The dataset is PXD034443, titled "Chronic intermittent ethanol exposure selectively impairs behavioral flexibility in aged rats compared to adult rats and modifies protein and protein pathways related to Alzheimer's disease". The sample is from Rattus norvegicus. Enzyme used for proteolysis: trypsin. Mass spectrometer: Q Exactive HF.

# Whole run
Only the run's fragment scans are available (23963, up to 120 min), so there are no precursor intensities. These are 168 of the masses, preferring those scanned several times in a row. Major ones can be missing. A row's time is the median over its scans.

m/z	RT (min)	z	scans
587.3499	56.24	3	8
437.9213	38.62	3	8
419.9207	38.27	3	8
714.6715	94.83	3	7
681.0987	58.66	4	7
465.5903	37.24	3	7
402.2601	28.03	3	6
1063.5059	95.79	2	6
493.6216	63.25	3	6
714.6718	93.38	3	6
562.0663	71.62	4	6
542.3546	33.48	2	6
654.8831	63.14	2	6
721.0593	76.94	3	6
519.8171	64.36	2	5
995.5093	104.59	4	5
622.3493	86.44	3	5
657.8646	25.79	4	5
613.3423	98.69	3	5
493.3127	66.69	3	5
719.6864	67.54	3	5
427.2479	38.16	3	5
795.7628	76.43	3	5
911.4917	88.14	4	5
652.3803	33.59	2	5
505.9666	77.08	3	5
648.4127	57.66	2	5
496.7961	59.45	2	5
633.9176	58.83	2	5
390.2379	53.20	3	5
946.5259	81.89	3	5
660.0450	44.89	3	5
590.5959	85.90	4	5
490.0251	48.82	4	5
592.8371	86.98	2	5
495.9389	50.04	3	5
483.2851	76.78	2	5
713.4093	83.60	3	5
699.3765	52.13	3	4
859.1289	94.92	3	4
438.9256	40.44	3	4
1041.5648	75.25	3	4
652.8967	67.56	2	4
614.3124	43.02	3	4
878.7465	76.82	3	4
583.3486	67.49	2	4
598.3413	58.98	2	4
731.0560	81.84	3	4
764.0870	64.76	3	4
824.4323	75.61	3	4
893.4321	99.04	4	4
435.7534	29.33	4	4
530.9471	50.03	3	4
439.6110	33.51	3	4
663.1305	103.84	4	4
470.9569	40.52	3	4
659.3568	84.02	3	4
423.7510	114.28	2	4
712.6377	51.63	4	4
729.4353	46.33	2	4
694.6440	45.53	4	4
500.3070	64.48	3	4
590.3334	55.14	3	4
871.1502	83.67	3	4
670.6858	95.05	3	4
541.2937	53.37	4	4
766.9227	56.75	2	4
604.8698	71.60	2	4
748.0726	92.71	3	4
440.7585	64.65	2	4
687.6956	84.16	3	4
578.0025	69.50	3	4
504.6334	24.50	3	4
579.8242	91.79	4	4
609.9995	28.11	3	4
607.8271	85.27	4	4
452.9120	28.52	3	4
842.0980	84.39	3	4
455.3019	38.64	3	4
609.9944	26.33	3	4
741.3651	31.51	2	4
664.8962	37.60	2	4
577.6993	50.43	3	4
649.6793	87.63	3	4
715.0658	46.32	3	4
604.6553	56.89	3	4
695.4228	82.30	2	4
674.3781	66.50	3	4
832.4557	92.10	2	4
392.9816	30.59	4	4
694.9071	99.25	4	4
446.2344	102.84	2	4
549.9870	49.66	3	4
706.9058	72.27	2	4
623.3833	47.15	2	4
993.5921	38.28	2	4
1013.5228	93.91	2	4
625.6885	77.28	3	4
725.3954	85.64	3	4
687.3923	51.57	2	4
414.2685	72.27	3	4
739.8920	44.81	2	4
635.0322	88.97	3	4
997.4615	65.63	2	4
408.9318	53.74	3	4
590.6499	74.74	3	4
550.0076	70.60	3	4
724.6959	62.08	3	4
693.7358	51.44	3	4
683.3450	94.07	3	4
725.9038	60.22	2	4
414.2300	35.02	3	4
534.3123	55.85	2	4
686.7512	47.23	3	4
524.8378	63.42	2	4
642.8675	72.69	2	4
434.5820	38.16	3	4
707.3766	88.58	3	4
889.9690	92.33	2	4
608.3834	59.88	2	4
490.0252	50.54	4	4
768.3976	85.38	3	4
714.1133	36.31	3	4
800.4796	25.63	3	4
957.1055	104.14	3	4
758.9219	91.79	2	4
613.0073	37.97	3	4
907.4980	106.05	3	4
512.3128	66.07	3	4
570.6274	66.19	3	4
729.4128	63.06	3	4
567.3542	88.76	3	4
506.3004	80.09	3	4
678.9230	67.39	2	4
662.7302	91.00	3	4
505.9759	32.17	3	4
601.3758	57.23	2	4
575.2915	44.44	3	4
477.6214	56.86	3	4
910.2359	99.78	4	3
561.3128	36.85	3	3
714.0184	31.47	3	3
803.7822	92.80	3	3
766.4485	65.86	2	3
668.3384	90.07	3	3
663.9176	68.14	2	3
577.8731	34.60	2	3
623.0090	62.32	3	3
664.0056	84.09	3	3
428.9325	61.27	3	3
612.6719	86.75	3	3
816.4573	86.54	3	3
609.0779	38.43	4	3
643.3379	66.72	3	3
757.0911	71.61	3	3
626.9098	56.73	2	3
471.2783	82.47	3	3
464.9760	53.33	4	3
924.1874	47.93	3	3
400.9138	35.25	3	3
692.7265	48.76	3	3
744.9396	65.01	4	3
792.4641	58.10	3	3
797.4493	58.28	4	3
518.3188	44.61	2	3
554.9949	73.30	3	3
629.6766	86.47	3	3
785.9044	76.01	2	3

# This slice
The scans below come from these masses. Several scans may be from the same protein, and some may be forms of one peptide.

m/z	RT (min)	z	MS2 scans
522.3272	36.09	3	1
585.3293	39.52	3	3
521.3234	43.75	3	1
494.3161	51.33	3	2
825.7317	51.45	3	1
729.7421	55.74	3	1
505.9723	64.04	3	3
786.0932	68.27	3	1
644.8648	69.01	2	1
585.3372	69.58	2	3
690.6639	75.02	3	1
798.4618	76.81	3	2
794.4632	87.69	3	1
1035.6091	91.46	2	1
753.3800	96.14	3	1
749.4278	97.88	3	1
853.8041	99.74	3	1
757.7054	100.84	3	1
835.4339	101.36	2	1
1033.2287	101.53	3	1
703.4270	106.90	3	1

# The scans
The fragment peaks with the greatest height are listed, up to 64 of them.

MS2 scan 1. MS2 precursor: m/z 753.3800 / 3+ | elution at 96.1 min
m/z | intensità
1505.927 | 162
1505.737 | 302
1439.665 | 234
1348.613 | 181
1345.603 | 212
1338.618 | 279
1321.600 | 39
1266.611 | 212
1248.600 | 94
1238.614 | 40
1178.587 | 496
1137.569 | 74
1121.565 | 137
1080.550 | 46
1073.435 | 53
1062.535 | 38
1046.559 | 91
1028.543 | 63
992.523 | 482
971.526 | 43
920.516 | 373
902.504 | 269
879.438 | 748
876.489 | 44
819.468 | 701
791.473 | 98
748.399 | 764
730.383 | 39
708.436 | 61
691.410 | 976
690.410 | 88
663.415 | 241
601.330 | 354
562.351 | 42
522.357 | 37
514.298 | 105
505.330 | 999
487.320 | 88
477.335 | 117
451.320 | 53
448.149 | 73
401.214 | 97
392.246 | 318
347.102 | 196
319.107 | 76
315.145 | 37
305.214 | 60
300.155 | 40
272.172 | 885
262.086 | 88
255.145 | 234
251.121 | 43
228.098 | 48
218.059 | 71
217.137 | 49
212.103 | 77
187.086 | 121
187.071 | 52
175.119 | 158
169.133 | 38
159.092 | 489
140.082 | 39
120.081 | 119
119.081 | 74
Ranking:
* [TMTpro]-SLWQTC[Carbamidomethyl]GELMFSLEPR | very strong, 99%
Ion assignments:
- 120.081: imm(F)
- 159.092: imm(W)
- 175.119: y1
- 187.071: int. GE
- 218.059: int. C[Carbamidomethyl]G
- 255.145: y2-NH3
- 262.086: int. TC[Carbamidomethyl]
- 272.172: y2
- 300.155: int. GEL
- 305.214: cleaved tag
- 315.145: int. WQ
- 319.107: int. TC[Carbamidomethyl]G
- 347.102: int. C[Carbamidomethyl]GE
- 392.246: b1
- 401.214: y3
- 448.149: int. TC[Carbamidomethyl]GE
- 477.335: a2
- 487.320: b2-H2O
- 505.330: b2
- 514.298: y4
- 601.330: y5
- 663.415: a3
- 691.410: b3
- 730.383: y6-H2O
- 748.399: y6
- 791.473: a4
- 819.468: b4
- 879.438: y7
- 902.504: b5-H2O
- 920.516: b5
- 992.523: y8
- 1062.535: b6-H2O
- 1080.550: b6
- 1121.565: y9
- 1137.569: b7
- 1178.587: y10
- 1238.614: a8
- 1248.600: b8-H2O
- 1266.611: b8
- 1321.600: y11-NH3
- 1338.618: y11
- 1439.665: y12

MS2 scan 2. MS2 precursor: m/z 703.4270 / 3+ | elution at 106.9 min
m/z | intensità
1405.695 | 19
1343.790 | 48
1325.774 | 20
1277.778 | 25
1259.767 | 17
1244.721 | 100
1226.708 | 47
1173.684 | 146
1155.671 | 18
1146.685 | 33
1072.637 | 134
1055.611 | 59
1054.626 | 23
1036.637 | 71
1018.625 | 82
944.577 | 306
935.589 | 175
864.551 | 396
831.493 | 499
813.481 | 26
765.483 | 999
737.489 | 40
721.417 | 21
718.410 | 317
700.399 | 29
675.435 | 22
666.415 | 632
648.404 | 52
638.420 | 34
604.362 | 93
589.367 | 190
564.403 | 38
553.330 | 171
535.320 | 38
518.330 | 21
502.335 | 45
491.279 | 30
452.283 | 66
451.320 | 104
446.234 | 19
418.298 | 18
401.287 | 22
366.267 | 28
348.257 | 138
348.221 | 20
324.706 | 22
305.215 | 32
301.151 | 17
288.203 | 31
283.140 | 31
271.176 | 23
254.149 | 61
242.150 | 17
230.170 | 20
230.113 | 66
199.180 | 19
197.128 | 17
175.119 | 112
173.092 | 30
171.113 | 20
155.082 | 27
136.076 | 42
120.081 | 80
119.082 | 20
Ranking:
* [TMTpro]-FTIVVATQLLESTLLR | very strong, 99%
Ion assignments:
- 120.081: imm(F)
- 155.082: int. AT-H2O
- 171.113: int. VA
- 173.092: int. AT
- 175.119: y1
- 230.113: int. TQ
- 242.150: int. QL
- 271.176: y2-NH3
- 283.140: int. ATQ-H2O
- 288.203: y2
- 301.151: int. ATQ
- 305.215: cleaved tag
- 401.287: y3
- 452.283: b1
- 502.335: y4
- 535.320: b2-H2O
- 553.330: b2
- 589.367: y5
- 638.420: a3
- 648.404: b3-H2O
- 666.415: b3
- 700.399: y6-H2O
- 718.410: y6
- 737.489: a4
- 765.483: b4
- 813.481: y7-H2O
- 831.493: y7
- 864.551: b5
- 935.589: b6
- 944.577: y8
- 1018.625: b7-H2O
- 1036.637: b7
- 1054.626: y9-H2O
- 1055.611: y9-NH3
- 1072.637: y9
- 1146.685: b8-H2O
- 1155.671: y10-H2O
- 1173.684: y10
- 1226.708: y11-H2O
- 1244.721: y11
- 1259.767: b9-H2O
- 1277.778: b9
- 1325.774: y12-H2O
- 1343.790: y12

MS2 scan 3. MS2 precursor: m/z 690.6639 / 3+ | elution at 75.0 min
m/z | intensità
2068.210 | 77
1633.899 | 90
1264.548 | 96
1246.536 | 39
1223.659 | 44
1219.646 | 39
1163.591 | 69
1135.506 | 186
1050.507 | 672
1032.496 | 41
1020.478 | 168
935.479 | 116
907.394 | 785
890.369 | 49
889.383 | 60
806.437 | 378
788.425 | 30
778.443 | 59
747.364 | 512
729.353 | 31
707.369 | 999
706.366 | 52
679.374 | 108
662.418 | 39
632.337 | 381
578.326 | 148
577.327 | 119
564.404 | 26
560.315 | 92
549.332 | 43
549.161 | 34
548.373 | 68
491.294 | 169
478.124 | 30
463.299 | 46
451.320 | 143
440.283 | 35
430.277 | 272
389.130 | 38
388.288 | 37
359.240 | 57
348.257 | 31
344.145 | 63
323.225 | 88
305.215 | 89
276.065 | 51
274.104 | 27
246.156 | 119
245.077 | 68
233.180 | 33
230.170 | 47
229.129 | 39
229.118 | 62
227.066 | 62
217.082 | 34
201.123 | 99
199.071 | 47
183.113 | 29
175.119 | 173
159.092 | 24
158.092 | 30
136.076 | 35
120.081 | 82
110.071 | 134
Ranking:
* [TMTpro]-WSEVEDLC[Carbamidomethyl]DSDAIAR | very strong, 99%
Ion assignments:
- 158.092: y1-NH3
- 159.092: imm(W)
- 175.119: y1
- 199.071: int. SE-H2O
- 201.123: int. EV-CO
- 217.082: int. SE
- 227.066: int. ED-H2O
- 229.118: int. EV
- 229.129: y2-NH3
- 245.077: int. ED
- 246.156: y2
- 274.104: int. SDA
- 276.065: int. C[Carbamidomethyl]D
- 305.215: cleaved tag
- 344.145: int. VED
- 359.240: y3
- 389.130: int. DSDA
- 430.277: y4
- 463.299: a1
- 478.124: int. C[Carbamidomethyl]DSD
- 491.294: b1
- 560.315: b2-H2O
- 578.326: b2
- 632.337: y6
- 679.374: a3
- 707.369: b3
- 729.353: y7-H2O
- 747.364: y7
- 778.443: a4
- 788.425: b4-H2O
- 806.437: b4
- 889.383: y8-H2O
- 890.369: y8-NH3
- 907.394: y8
- 935.479: b5
- 1020.478: y9
- 1032.496: b6-H2O
- 1050.507: b6
- 1135.506: y10
- 1163.591: b7
- 1246.536: y11-H2O
- 1264.548: y11

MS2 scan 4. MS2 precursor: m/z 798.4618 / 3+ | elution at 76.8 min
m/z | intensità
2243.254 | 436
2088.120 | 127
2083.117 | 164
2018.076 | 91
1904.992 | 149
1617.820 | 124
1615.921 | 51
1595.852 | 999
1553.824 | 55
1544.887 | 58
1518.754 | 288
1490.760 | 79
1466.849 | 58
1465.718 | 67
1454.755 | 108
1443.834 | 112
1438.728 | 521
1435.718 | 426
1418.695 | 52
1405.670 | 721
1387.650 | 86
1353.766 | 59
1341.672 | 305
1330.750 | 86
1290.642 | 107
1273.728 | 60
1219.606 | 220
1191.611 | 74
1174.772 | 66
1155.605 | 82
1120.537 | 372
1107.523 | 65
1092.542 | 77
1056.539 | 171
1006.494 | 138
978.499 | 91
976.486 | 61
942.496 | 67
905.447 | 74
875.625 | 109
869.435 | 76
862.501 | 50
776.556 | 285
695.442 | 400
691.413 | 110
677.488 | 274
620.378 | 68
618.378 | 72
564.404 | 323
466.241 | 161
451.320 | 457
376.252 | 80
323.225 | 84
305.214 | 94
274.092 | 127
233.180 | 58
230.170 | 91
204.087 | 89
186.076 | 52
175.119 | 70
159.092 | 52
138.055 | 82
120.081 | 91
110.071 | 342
Ranking:
* [TMTpro]-GTM[Oxidation]TTGHNVADLVVILK[TMTpro] | very strong, 99%
Ion assignments:
- 110.071: imm(H)
- 305.214: cleaved tag
- 451.320: y1
- 564.404: y2
- 677.488: y3
- 776.556: y4
- 869.435: b6
- 875.625: y5
- 942.496: b7-CH4SO
- 978.499: a7
- 1006.494: b7
- 1056.539: b8-CH4SO
- 1092.542: a8
- 1120.537: b8
- 1155.605: b9-CH4SO
- 1174.772: y8
- 1191.611: a9
- 1219.606: b9
- 1290.642: b10
- 1341.672: b11-CH4SO
- 1387.650: b11-H2O
- 1405.670: b11
- 1454.755: b12-CH4SO
- 1490.760: a12
- 1518.754: b12
- 1553.824: b13-CH4SO
- 1617.820: b13

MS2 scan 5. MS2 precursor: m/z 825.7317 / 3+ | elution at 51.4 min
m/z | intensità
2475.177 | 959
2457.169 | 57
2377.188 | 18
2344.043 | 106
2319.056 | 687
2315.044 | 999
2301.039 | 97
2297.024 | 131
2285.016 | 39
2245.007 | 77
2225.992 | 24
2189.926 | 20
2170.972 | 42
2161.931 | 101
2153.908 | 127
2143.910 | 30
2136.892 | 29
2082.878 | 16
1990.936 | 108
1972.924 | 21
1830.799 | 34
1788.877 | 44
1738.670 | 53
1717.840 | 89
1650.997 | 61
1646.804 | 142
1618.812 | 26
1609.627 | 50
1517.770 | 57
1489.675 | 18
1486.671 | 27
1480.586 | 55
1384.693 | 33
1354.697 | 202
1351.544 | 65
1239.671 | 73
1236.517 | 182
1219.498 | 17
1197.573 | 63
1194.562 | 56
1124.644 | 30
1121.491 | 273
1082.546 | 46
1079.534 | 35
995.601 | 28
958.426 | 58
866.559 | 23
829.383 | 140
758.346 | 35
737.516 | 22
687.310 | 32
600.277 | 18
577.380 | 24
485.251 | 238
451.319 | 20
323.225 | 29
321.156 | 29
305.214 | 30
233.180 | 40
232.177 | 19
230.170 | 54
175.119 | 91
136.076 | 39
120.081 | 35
Ranking:
* [TMTpro]-K[TMTpro]EEEDDYEAASDFYR | very strong, 99%
Ion assignments:
- 120.081: imm(F)
- 136.076: imm(Y)
- 175.119: y1
- 305.214: cleaved tag
- 321.156: y2-NH3
- 485.251: y3
- 600.277: y4
- 687.310: y5
- 737.516: b1
- 758.346: y6
- 829.383: y7
- 866.559: b2
- 958.426: y8
- 995.601: b3
- 1121.491: y9
- 1124.644: b4
- 1219.498: y10-NH3
- 1236.517: y10
- 1239.671: b5
- 1351.544: y11
- 1354.697: b6
- 1480.586: y12
- 1517.770: b7
- 1609.627: y13
- 1618.812: a8
- 1646.804: b8
- 1717.840: b9
- 1738.670: y14
- 1788.877: b10
- 1972.924: b12-H2O
- 1990.936: b12
- 2475.177: parent

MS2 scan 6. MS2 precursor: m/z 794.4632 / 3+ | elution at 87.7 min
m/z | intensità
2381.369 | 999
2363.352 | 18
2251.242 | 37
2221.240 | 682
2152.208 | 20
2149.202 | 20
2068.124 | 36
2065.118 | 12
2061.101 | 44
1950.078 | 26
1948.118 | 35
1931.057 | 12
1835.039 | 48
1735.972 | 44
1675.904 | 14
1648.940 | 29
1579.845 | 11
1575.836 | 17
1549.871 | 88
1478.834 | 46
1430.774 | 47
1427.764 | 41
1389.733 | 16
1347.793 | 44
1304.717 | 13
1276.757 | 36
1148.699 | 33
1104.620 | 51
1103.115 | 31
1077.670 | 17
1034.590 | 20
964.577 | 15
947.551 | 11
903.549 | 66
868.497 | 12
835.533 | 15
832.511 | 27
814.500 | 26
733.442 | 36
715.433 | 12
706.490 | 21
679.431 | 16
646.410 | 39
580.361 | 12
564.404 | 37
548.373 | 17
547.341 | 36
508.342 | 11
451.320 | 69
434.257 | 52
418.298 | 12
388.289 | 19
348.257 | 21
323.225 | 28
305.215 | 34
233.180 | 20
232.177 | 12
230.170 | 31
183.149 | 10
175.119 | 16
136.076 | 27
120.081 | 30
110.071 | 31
Ranking:
* [TMTpro]-EIVSVAMAQALEEVRK[TMTpro] | very strong, 99%
Ion assignments:
- 305.215: cleaved tag
- 434.257: b1
- 451.320: y1
- 547.341: b2
- 646.410: b3
- 706.490: y3
- 715.433: b4-H2O
- 733.442: b4
- 814.500: b5-H2O
- 832.511: b5
- 835.533: y4
- 868.497: y13++
- 903.549: b6
- 947.551: y5-NH3
- 964.577: y5
- 1034.590: b7
- 1077.670: y6
- 1148.699: y7
- 1276.757: y8
- 1304.717: b10
- 1347.793: y9
- 1478.834: y10
- 1549.871: y11
- 1648.940: y12
- 1675.904: b13
- 1735.972: y13
- 1835.039: y14
- 1931.057: b15
- 1948.118: y15
- 2381.369: parent

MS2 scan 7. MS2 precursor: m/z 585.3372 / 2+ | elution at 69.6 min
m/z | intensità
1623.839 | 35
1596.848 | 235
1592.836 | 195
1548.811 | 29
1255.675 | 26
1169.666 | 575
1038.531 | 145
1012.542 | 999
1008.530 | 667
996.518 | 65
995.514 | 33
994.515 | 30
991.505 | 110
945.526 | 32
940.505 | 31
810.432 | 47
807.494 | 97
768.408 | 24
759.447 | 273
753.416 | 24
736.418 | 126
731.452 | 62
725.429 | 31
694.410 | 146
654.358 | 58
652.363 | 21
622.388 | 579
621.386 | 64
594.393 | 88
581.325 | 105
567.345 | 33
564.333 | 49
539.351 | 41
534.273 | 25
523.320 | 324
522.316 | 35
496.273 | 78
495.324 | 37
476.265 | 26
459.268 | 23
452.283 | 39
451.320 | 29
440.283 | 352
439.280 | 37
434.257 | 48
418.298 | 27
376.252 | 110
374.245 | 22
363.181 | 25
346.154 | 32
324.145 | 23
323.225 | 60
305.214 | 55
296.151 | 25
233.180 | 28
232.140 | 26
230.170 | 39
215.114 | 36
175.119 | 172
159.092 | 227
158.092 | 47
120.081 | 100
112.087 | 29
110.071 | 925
Ranking:
* [TMTpro]-EFILMGR | strong, 90%
Ion assignments:
- 112.087: imm(R-NH3)
- 120.081: imm(F)
- 158.092: y1-NH3
- 175.119: y1
- 215.114: y2-NH3
- 232.140: y2
- 305.214: cleaved tag
- 346.154: y3-NH3
- 363.181: y3
- 434.257: b1
- 476.265: y4
- 581.325: b2
- 694.410: b3
- 736.418: y6
- 807.494: b4
- 1169.666: parent

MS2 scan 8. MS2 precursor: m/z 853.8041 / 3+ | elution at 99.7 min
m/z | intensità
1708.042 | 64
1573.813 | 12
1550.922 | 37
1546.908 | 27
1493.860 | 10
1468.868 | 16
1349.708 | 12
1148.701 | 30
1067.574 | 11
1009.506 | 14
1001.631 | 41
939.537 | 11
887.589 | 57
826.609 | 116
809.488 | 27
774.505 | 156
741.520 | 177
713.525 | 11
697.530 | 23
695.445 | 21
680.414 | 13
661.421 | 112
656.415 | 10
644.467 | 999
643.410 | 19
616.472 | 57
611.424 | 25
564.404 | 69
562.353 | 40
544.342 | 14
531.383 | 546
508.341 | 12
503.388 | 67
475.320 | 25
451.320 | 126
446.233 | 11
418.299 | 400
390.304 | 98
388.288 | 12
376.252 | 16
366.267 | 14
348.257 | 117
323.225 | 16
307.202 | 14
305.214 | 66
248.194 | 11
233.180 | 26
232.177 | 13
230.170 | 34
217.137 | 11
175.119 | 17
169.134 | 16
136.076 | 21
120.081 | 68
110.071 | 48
Ranking:
* [TMTpro]-AVSVLLNFSQEEENMLK[TMTpro] | very strong, 99%
Ion assignments:
- 120.081: imm(F)
- 305.214: cleaved tag
- 348.257: a1
- 376.252: b1
- 451.320: y1
- 475.320: b2
- 544.342: b3-H2O
- 562.353: b3
- 564.404: y2
- 643.410: b4-H2O
- 661.421: b4
- 695.445: y3
- 774.505: b5
- 809.488: y4
- 887.589: b6
- 1001.631: b7
- 1067.574: y6
- 1148.701: b8

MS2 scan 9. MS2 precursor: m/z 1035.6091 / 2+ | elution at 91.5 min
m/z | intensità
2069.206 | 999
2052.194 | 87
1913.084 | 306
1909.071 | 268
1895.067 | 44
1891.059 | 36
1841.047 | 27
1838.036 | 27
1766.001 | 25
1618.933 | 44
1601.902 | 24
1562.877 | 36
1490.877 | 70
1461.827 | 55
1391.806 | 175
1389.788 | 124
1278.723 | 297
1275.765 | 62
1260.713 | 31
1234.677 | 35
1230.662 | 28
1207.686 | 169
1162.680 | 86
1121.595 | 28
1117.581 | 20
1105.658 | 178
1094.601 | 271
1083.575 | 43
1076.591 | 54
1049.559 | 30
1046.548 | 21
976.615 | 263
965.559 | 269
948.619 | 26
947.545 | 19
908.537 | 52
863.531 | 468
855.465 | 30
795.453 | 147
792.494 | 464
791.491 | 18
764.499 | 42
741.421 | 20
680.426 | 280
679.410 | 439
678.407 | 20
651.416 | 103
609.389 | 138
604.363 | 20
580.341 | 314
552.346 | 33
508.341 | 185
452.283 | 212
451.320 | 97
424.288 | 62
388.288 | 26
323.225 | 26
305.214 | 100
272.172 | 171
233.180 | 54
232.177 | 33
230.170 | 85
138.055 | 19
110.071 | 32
Ranking:
* [TMTpro]-FQVIAIEGLDATGK[TMTpro] | very strong, 99%
Ion assignments:
- 305.214: cleaved tag
- 424.288: a1
- 451.320: y1
- 452.283: b1
- 508.341: y2
- 552.346: a2
- 580.341: b2
- 609.389: y3
- 651.416: a3
- 679.410: b3
- 680.426: y4
- 764.499: a4
- 792.494: b4
- 795.453: y5
- 863.531: b5
- 908.537: y6
- 947.545: y7-H2O
- 948.619: a6
- 965.559: y7
- 976.615: b6
- 1076.591: y8-H2O
- 1094.601: y8
- 1105.658: b7
- 1162.680: b8
- 1207.686: y9
- 1260.713: y10-H2O
- 1275.765: b9
- 1278.723: y10
- 1391.806: y11
- 1461.827: b11
- 1490.877: y12
- 1562.877: b12
- 1618.933: y13

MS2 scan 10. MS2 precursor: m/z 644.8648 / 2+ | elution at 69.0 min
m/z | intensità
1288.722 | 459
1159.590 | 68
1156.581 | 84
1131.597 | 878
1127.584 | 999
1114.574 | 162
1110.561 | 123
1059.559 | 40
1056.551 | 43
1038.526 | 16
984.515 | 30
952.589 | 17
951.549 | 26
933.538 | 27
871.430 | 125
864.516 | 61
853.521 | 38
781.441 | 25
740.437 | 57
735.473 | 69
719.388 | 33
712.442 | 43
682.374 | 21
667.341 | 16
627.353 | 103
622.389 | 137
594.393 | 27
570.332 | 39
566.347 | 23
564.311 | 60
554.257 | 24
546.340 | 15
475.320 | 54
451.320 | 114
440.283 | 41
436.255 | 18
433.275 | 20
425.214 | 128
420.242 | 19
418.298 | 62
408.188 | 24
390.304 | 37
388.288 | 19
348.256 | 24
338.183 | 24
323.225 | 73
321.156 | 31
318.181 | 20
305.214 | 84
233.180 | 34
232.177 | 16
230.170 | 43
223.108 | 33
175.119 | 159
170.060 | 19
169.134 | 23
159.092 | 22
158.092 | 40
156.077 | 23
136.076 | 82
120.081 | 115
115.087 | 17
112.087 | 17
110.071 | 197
Ranking:
* [TMTpro]-IGFIESYR | very strong, 99%
Ion assignments:
- 112.087: imm(R-NH3)
- 120.081: imm(F)
- 136.076: imm(Y)
- 158.092: y1-NH3
- 175.119: y1
- 305.214: cleaved tag
- 318.181: int. GFI
- 321.156: y2-NH3
- 338.183: y2
- 390.304: a1
- 408.188: y3-NH3
- 418.298: b1
- 425.214: y3
- 475.320: b2
- 554.257: y4
- 594.393: a3
- 622.389: b3
- 667.341: y5
- 735.473: b4
- 864.516: b5
- 871.430: y7
- 933.538: b6-H2O
- 951.549: b6
- 1288.722: parent

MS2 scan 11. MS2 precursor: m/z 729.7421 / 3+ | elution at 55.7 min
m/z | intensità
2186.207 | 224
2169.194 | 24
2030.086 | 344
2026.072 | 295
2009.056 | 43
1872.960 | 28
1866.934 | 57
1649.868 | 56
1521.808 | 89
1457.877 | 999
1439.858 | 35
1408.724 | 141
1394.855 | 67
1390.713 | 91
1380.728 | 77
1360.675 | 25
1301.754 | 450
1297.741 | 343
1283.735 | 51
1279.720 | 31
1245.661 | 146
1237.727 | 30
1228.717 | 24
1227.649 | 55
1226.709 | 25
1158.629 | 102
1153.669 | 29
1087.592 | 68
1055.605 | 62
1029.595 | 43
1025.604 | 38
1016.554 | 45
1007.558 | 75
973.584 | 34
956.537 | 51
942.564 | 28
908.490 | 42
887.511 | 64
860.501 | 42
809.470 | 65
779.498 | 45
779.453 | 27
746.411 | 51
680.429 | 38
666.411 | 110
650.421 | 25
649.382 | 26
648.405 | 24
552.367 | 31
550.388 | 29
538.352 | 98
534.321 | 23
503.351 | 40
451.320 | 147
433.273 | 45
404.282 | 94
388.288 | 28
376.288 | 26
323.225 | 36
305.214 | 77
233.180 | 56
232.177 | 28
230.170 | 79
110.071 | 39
Ranking: no reliable match
Some peaks fit a peptide that may have been co-isolated: [TMTpro]-VVFEQTK[TMTpro]/2 at m/z 729.94, with y1 451.320, b2 503.351, y2 552.367, b3 650.421, y3 680.429, y4 809.470, y5 956.537, y6 1055.605

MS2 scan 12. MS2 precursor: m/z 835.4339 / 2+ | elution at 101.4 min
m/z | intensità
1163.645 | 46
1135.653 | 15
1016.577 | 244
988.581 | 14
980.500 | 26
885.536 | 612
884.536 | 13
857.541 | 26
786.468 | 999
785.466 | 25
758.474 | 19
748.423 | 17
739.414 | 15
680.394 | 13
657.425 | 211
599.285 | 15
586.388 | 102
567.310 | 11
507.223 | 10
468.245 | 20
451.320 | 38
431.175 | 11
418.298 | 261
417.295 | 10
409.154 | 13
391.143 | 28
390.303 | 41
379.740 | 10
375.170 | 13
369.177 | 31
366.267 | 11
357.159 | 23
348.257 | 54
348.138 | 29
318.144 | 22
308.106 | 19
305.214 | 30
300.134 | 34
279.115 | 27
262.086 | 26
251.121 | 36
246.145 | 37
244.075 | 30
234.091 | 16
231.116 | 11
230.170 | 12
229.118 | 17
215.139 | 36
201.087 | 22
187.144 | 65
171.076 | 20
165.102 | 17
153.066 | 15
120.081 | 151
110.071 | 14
Ranking:
* [TMTpro]-LPAAEVMFC[Carbamidomethyl]TLN | very strong, 99%
Ion assignments:
- 120.081: imm(F)
- 187.144: int. TL-CO
- 201.087: int. AE
- 215.139: int. TL
- 229.118: y2-NH3
- 231.116: int. VM
- 234.091: int. C[Carbamidomethyl]T-CO
- 244.075: int. C[Carbamidomethyl]T-H2O
- 246.145: y2
- 251.121: int. MF-CO
- 262.086: int. C[Carbamidomethyl]T
- 279.115: int. MF
- 305.214: cleaved tag
- 308.106: int. FC[Carbamidomethyl]
- 357.159: int. C[Carbamidomethyl]TL-H2O
- 369.177: int. PAAE
- 375.170: int. C[Carbamidomethyl]TL
- 390.303: a1
- 391.143: int. FC[Carbamidomethyl]T-H2O
- 409.154: int. FC[Carbamidomethyl]T
- 418.298: b1
- 468.245: int. PAAEV
- 507.223: y4
- 586.388: b3
- 599.285: int. PAAEVM
- 657.425: b4
- 758.474: a5
- 786.468: b5
- 857.541: a6
- 885.536: b6
- 988.581: a7
- 1016.577: b7
- 1135.653: a8
- 1163.645: b8

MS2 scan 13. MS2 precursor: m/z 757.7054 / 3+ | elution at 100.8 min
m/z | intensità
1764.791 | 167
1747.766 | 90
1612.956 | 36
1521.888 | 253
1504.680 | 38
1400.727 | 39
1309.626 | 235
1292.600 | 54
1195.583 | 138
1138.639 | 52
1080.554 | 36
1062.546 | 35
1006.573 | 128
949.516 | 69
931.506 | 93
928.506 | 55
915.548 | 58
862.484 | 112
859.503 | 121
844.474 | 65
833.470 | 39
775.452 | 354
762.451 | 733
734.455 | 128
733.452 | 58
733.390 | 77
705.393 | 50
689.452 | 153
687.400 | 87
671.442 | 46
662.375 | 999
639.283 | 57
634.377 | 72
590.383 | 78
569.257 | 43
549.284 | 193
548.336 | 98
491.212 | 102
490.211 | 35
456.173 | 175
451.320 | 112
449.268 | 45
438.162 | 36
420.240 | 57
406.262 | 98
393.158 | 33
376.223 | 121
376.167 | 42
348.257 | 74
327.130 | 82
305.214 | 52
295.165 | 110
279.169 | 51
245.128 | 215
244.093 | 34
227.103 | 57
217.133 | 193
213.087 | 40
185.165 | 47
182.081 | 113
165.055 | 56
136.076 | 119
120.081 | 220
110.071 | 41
Ranking:
* [TMTpro]-DEIISSMDNPDNEIVLY | very strong, 99%
Ion assignments:
- 136.076: imm(Y)
- 182.081: y1
- 213.087: int. PD
- 244.093: int. NE
- 295.165: y2
- 305.214: cleaved tag
- 327.130: int. DNP
- 376.223: y3-H2O
- 420.240: b1
- 456.173: int. PDNE
- 549.284: b2
- 569.257: int. PDNEI
- 634.377: a3
- 775.452: b4
- 844.474: b5-H2O
- 862.484: b5
- 931.506: b6-H2O
- 949.516: b6
- 1062.546: b7-H2O
- 1080.554: b7
- 1195.583: b8
- 1292.600: b9-NH3
- 1309.626: b9
- 1504.680: b11-NH3
- 1747.766: b13-NH3
- 1764.791: b13

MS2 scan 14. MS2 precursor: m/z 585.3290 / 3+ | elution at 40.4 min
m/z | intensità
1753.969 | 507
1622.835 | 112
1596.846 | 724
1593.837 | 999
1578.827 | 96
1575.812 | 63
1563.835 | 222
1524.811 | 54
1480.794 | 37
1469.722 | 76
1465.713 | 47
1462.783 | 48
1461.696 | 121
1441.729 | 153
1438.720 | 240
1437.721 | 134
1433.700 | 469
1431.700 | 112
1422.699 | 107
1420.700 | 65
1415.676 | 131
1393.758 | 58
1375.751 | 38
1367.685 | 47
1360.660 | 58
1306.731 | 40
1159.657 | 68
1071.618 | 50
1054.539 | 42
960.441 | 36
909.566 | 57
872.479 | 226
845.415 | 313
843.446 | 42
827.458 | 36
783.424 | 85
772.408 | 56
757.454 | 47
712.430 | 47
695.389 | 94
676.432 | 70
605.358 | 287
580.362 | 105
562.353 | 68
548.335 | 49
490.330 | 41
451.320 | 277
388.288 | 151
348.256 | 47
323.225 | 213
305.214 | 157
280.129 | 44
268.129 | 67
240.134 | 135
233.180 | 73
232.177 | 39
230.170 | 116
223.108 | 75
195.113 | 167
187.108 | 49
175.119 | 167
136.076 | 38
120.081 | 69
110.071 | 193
Ranking:
* [TMTpro]-GK[TMTpro]DYSFSSVR | strong, 90%
Ion assignments:
- 120.081: imm(F)
- 136.076: imm(Y)
- 175.119: y1
- 305.214: cleaved tag
- 845.415: y7
- 909.566: b3
- 960.441: y8
- 1159.657: b5
- 1306.731: b6
- 1375.751: b7-H2O
- 1393.758: b7
- 1462.783: b8-H2O
- 1480.794: b8
- 1753.969: parent

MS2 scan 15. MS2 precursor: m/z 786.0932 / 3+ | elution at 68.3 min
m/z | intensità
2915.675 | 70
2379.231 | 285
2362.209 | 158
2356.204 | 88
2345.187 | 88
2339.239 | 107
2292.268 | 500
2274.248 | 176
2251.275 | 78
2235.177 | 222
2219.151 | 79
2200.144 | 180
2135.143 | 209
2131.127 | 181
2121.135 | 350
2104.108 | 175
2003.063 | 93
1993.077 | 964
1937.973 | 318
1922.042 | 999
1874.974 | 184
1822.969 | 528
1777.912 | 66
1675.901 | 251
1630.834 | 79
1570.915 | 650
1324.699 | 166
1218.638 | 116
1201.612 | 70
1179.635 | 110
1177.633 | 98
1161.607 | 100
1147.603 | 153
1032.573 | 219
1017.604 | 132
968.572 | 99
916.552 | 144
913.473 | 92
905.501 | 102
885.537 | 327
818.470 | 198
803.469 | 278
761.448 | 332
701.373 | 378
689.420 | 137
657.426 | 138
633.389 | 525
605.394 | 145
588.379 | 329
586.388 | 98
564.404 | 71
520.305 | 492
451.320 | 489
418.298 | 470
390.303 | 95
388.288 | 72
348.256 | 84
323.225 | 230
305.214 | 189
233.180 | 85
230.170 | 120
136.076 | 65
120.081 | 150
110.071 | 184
Relative to scan 12, the neutral mass is about 686.40 Da heavier. Shared peaks include that scan's b1, b3, b4 and b6.
Ranking:
* [TMTpro]-LPAAEVM[Oxidation]FC[Carbamidomethyl]TLNTHK[TMTpro] | very strong, 99%
Ion assignments:
- 110.071: imm(H)
- 120.081: imm(F)
- 305.214: cleaved tag
- 390.303: a1
- 418.298: b1
- 451.320: y1
- 586.388: b3
- 588.379: y2
- 657.426: b4
- 689.420: y3
- 803.469: y4
- 885.537: b6
- 916.552: y5
- 968.572: b7-CH4SO
- 1017.604: y6
- 1032.573: b7
- 1177.633: y7
- 1179.635: b8
- 1324.699: y8
- 1777.912: y13-CH4SO
- 1874.974: y14-CH4SO

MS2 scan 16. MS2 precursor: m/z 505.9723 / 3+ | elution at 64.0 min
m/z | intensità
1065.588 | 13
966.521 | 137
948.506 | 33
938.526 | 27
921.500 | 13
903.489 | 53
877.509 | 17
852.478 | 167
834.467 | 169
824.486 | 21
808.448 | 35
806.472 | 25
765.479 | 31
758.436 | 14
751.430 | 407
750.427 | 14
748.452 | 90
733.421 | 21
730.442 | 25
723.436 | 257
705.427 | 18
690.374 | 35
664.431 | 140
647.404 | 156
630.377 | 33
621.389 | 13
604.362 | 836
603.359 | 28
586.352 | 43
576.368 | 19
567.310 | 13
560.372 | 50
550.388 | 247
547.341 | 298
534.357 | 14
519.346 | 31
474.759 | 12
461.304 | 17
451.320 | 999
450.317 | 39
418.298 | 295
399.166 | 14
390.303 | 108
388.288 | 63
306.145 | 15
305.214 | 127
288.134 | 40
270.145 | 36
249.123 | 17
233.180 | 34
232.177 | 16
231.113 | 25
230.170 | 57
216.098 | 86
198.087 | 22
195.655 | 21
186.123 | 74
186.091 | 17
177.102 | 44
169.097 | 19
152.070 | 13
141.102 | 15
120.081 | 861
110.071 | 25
Ranking:
* [TMTpro]-IEGFTNVK[TMTpro] | very strong, 99%
Ion assignments:
- 120.081: imm(F)
- 198.087: int. TN-H2O
- 216.098: int. TN
- 231.113: int. FT-H2O
- 249.123: int. FT
- 288.134: int. GFT-H2O
- 305.214: cleaved tag
- 306.145: int. GFT
- 390.303: a1
- 418.298: b1
- 451.320: y1
- 519.346: a2
- 547.341: b2
- 550.388: y2
- 576.368: a3
- 586.352: b3-H2O
- 604.362: b3
- 647.404: y3-NH3
- 664.431: y3
- 723.436: a4
- 733.421: b4-H2O
- 748.452: y4-NH3
- 751.430: b4
- 765.479: y4
- 824.486: a5
- 834.467: b5-H2O
- 852.478: b5
- 938.526: a6
- 948.506: b6-H2O
- 966.521: b6
- 1065.588: b7

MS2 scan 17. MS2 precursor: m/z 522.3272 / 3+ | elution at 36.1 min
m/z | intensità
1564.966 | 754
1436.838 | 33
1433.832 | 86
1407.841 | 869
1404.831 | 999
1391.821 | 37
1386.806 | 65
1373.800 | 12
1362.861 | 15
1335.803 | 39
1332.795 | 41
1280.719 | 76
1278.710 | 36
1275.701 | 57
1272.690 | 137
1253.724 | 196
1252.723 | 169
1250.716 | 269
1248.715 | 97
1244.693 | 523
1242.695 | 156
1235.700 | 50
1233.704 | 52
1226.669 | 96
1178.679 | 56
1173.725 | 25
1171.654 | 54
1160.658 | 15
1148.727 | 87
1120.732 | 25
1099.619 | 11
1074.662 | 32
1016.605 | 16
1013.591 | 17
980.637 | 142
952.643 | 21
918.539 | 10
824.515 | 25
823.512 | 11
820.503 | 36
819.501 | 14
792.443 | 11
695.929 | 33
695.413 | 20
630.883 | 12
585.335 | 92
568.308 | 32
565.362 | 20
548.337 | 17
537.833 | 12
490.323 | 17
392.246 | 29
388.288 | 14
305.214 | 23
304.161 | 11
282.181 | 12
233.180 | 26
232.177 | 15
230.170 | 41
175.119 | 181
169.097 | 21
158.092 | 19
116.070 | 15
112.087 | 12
Ranking:
* [TMTpro]-SVGK[TMTpro]PALER | strong, 90%
Ion assignments:
- 112.087: imm(R-NH3)
- 158.092: y1-NH3
- 175.119: y1
- 304.161: y2
- 305.214: cleaved tag
- 392.246: b1
- 537.833: y7++
- 548.337: b3
- 568.308: y5-NH3
- 585.335: y5
- 695.929: b8++
- 952.643: a4
- 980.637: b4
- 1074.662: y7
- 1120.732: a6
- 1148.727: b6
- 1173.725: y8
- 1564.966: parent

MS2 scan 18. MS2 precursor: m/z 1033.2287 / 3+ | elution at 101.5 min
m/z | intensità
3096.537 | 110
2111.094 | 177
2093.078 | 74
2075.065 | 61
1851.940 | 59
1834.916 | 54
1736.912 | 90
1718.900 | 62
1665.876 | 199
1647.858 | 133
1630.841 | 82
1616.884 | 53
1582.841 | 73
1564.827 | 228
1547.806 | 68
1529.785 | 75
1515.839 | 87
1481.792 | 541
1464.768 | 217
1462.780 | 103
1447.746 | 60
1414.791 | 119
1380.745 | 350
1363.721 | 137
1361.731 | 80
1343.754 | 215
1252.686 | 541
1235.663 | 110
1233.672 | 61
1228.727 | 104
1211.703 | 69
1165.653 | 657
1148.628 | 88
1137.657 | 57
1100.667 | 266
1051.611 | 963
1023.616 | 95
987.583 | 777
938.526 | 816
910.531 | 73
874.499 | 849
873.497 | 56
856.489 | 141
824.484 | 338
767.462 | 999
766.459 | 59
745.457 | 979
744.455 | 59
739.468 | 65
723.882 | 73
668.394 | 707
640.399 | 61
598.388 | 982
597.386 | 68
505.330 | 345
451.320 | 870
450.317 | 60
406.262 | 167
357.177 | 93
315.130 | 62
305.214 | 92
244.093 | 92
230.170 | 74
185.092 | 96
Ranking:
* [TMTpro]-TVYVGNLNSQTTTADQLLEFFK[TMTpro] | very strong, 99%
Ion assignments:
- 244.093: int. DQ
- 305.214: cleaved tag
- 315.130: int. ADQ
- 357.177: int. DQL
- 406.262: b1
- 451.320: y1
- 505.330: b2
- 598.388: y2
- 640.399: a3
- 668.394: b3
- 739.468: a4
- 745.457: y3
- 767.462: b4
- 824.484: b5
- 856.489: y4-H2O
- 874.499: y4
- 910.531: a6
- 938.526: b6
- 987.583: y5
- 1023.616: a7
- 1051.611: b7
- 1100.667: y6
- 1137.657: a8
- 1148.628: b8-NH3
- 1165.653: b8
- 1211.703: y7-NH3
- 1228.727: y7
- 1235.663: b9-NH3
- 1252.686: b9
- 1343.754: y8
- 1363.721: b10-NH3
- 1380.745: b10
- 1414.791: y9
- 1464.768: b11-NH3
- 1481.792: b11
- 1515.839: y10
- 1564.827: b12-H2O
- 1582.841: b12
- 1616.884: y11
- 1665.876: b13-H2O
- 1736.912: b14-H2O
- 1851.940: b15-H2O
- 2093.078: b17-H2O
- 2111.094: b17

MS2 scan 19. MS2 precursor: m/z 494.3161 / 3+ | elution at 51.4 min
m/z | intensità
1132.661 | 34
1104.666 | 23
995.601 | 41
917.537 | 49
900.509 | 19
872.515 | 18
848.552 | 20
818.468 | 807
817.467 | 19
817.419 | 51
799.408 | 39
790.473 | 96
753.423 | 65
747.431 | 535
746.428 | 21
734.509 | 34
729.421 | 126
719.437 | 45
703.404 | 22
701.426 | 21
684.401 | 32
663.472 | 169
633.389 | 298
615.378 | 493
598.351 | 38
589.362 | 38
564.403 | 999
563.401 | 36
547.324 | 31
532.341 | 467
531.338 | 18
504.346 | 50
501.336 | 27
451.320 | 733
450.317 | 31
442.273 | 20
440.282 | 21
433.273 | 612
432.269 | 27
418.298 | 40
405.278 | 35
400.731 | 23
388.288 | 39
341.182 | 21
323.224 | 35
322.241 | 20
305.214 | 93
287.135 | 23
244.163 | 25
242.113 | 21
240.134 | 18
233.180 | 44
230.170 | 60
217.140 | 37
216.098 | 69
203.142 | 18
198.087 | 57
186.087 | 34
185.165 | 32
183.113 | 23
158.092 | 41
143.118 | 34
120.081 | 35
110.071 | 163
Ranking:
* [TMTpro]-QVTNAVLK[TMTpro] | very strong, 99%
Ion assignments:
- 158.092: int. NA-CO
- 186.087: int. NA
- 198.087: int. TN-H2O
- 216.098: int. TN
- 287.135: int. TNA
- 305.214: cleaved tag
- 405.278: a1
- 433.273: b1
- 451.320: y1
- 504.346: a2
- 532.341: b2
- 564.403: y2
- 615.378: b3-H2O
- 633.389: b3
- 663.472: y3
- 719.437: a4
- 729.421: b4-H2O
- 734.509: y4
- 747.431: b4
- 790.473: a5
- 818.468: b5
- 848.552: y5
- 900.509: b6-NH3
- 917.537: b6

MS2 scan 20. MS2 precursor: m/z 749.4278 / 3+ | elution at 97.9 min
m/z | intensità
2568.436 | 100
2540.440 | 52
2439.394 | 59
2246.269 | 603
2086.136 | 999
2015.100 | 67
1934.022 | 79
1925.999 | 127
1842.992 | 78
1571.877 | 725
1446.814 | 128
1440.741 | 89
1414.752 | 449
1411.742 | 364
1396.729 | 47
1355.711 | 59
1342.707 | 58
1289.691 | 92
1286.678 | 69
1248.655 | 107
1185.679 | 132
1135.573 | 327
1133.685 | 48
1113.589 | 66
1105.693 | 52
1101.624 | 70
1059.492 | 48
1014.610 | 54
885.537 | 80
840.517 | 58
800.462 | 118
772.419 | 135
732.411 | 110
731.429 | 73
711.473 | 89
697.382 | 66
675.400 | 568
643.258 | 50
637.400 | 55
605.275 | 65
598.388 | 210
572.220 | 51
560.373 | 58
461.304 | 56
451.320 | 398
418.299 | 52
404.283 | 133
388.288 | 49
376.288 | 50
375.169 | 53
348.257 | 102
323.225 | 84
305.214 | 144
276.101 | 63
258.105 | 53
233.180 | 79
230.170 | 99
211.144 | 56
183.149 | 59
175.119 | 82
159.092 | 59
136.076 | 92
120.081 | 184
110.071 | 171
Ranking:
* [TMTpro]-VGVDPLIIPTDYWK[TMTpro], carrying a sodium ion in place of a proton (+21.982 Da) at an undetermined site | strong, 90%
Ion assignments:
- 136.076: imm(Y)
- 159.092: imm(W)
- 305.214: cleaved tag
- 376.288: a1
- 404.283: b1
- 451.320: y1
- 461.304: b2
- 560.373: b3
- 637.400: y2
- 675.400: b4
- 800.462: y3
- 885.537: b6
- 1135.573: y6
- 1248.655: y7
- 1446.814: b11
- 1571.877: y10
- 1842.992: y13
- 2246.269: parent

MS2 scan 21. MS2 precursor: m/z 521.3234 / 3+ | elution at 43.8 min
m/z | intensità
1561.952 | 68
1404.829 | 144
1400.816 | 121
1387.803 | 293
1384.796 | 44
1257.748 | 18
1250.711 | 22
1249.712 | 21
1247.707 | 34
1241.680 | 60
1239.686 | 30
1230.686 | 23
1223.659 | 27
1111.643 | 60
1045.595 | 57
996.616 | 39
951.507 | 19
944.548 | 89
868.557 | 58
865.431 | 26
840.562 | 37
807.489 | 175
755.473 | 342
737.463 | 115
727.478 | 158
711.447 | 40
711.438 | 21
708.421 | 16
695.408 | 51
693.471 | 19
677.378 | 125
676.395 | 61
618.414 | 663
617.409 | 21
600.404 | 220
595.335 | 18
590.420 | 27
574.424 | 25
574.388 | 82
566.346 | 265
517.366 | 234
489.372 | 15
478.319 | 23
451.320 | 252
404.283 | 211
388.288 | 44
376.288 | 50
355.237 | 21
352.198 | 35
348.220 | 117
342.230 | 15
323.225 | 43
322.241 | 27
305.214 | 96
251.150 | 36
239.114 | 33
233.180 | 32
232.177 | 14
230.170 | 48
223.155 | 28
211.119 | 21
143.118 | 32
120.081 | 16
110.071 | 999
Ranking:
* [TMTpro]-VITHLQDK[TMTpro] | very strong, 99%
Ion assignments:
- 110.071: imm(H)
- 211.119: int. TH-CO
- 223.155: int. HL-CO
- 239.114: int. TH
- 251.150: int. HL
- 305.214: cleaved tag
- 352.198: int. ITH
- 376.288: a1
- 404.283: b1
- 451.320: y1
- 489.372: a2
- 517.366: b2
- 566.346: y2
- 590.420: a3
- 600.404: b3-H2O
- 618.414: b3
- 676.395: y3-H2O
- 677.378: y3-NH3
- 727.478: a4
- 737.463: b4-H2O
- 755.473: b4
- 807.489: y4
- 840.562: a5
- 868.557: b5
- 944.548: y5
- 996.616: b6
- 1045.595: y6
- 1111.643: b7
- 1561.952: parent

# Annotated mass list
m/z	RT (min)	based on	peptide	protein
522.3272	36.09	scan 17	[TMTpro]-SVGK[TMTpro]PALER	Dpp3
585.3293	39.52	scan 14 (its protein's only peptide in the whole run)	[TMTpro]-GK[TMTpro]DYSFSSVR	Ttc5 (rests on one peptide)
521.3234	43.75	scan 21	[TMTpro]-VITHLQDK[TMTpro]	Golga1
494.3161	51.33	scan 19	[TMTpro]-QVTNAVLK[TMTpro]	Cul1
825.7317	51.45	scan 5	[TMTpro]-K[TMTpro]EEEDDYEAASDFYR	Rps6kc1
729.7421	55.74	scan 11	unlabelled	-
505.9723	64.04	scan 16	[TMTpro]-IEGFTNVK[TMTpro]	Gipc1
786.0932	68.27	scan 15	[TMTpro]-LPAAEVM[Oxidation]FC[Carbamidomethyl]TLNTHK[TMTpro]	Gipc1
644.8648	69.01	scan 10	[TMTpro]-IGFIESYR	Dpp3
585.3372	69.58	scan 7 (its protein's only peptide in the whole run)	[TMTpro]-EFILMGR	Pmpca (rests on one peptide)
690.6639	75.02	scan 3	[TMTpro]-WSEVEDLC[Carbamidomethyl]DSDAIAR	Rps6kc1
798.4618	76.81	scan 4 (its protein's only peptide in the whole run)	[TMTpro]-GTM[Oxidation]TTGHNVADLVVILK[TMTpro]	Ilf2 (rests on one peptide)
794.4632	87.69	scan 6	[TMTpro]-EIVSVAMAQALEEVRK[TMTpro]	Golga1
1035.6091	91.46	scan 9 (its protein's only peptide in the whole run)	[TMTpro]-FQVIAIEGLDATGK[TMTpro]	Cmpk2 (rests on one peptide)
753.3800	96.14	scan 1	[TMTpro]-SLWQTC[Carbamidomethyl]GELMFSLEPR	Dpp3
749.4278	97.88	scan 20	[TMTpro]-VGVDPLIIPTDYWK[TMTpro], carrying a sodium ion in place of a proton (+21.982 Da) at an undetermined site	Xpnpep1
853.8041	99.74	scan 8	[TMTpro]-AVSVLLNFSQEEENMLK[TMTpro]	Golga1
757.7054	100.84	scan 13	[TMTpro]-DEIISSMDNPDNEIVLY	Nae1
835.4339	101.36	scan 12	[TMTpro]-LPAAEVMFC[Carbamidomethyl]TLN	Gipc1
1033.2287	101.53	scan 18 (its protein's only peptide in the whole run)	[TMTpro]-TVYVGNLNSQTTTADQLLEFFK[TMTpro]	Srek1 (rests on one peptide)
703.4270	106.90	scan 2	[TMTpro]-FTIVVATQLLESTLLR	Nae1

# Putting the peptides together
- Scans 1, 10 and 17: 3 peptides of Dipeptidyl peptidase 3 (Dpp3, O55096). These scans cover residues 142-157, 312-319 and 612-620 of its 738 residues.
- Scans 2 and 13: 2 peptides of NEDD8-activating enzyme E1 regulatory subunit (Nae1, Q9Z1A5). These scans cover residues 123-138 and 410-426 of its 534 residues.
- Scans 3 and 5: 2 peptides of Ribosomal protein S6 kinase delta-1 (Rps6kc1, A0A0G2KB60). These scans cover residues 252-266 and 930-944 of its 1045 residues.
- Scans 6, 8 and 21: 3 peptides of Golgin subfamily A member 1 (Golga1, A6JEW1). These scans cover residues 292-299, 476-491 and 710-726 of its 758 residues.
- Scans 12, 15 and 16: 3 peptides of PDZ domain-containing protein GIPC1 (Gipc1, Q9Z254). These scans cover residues 73-80 and 92-106 of its 333 residues.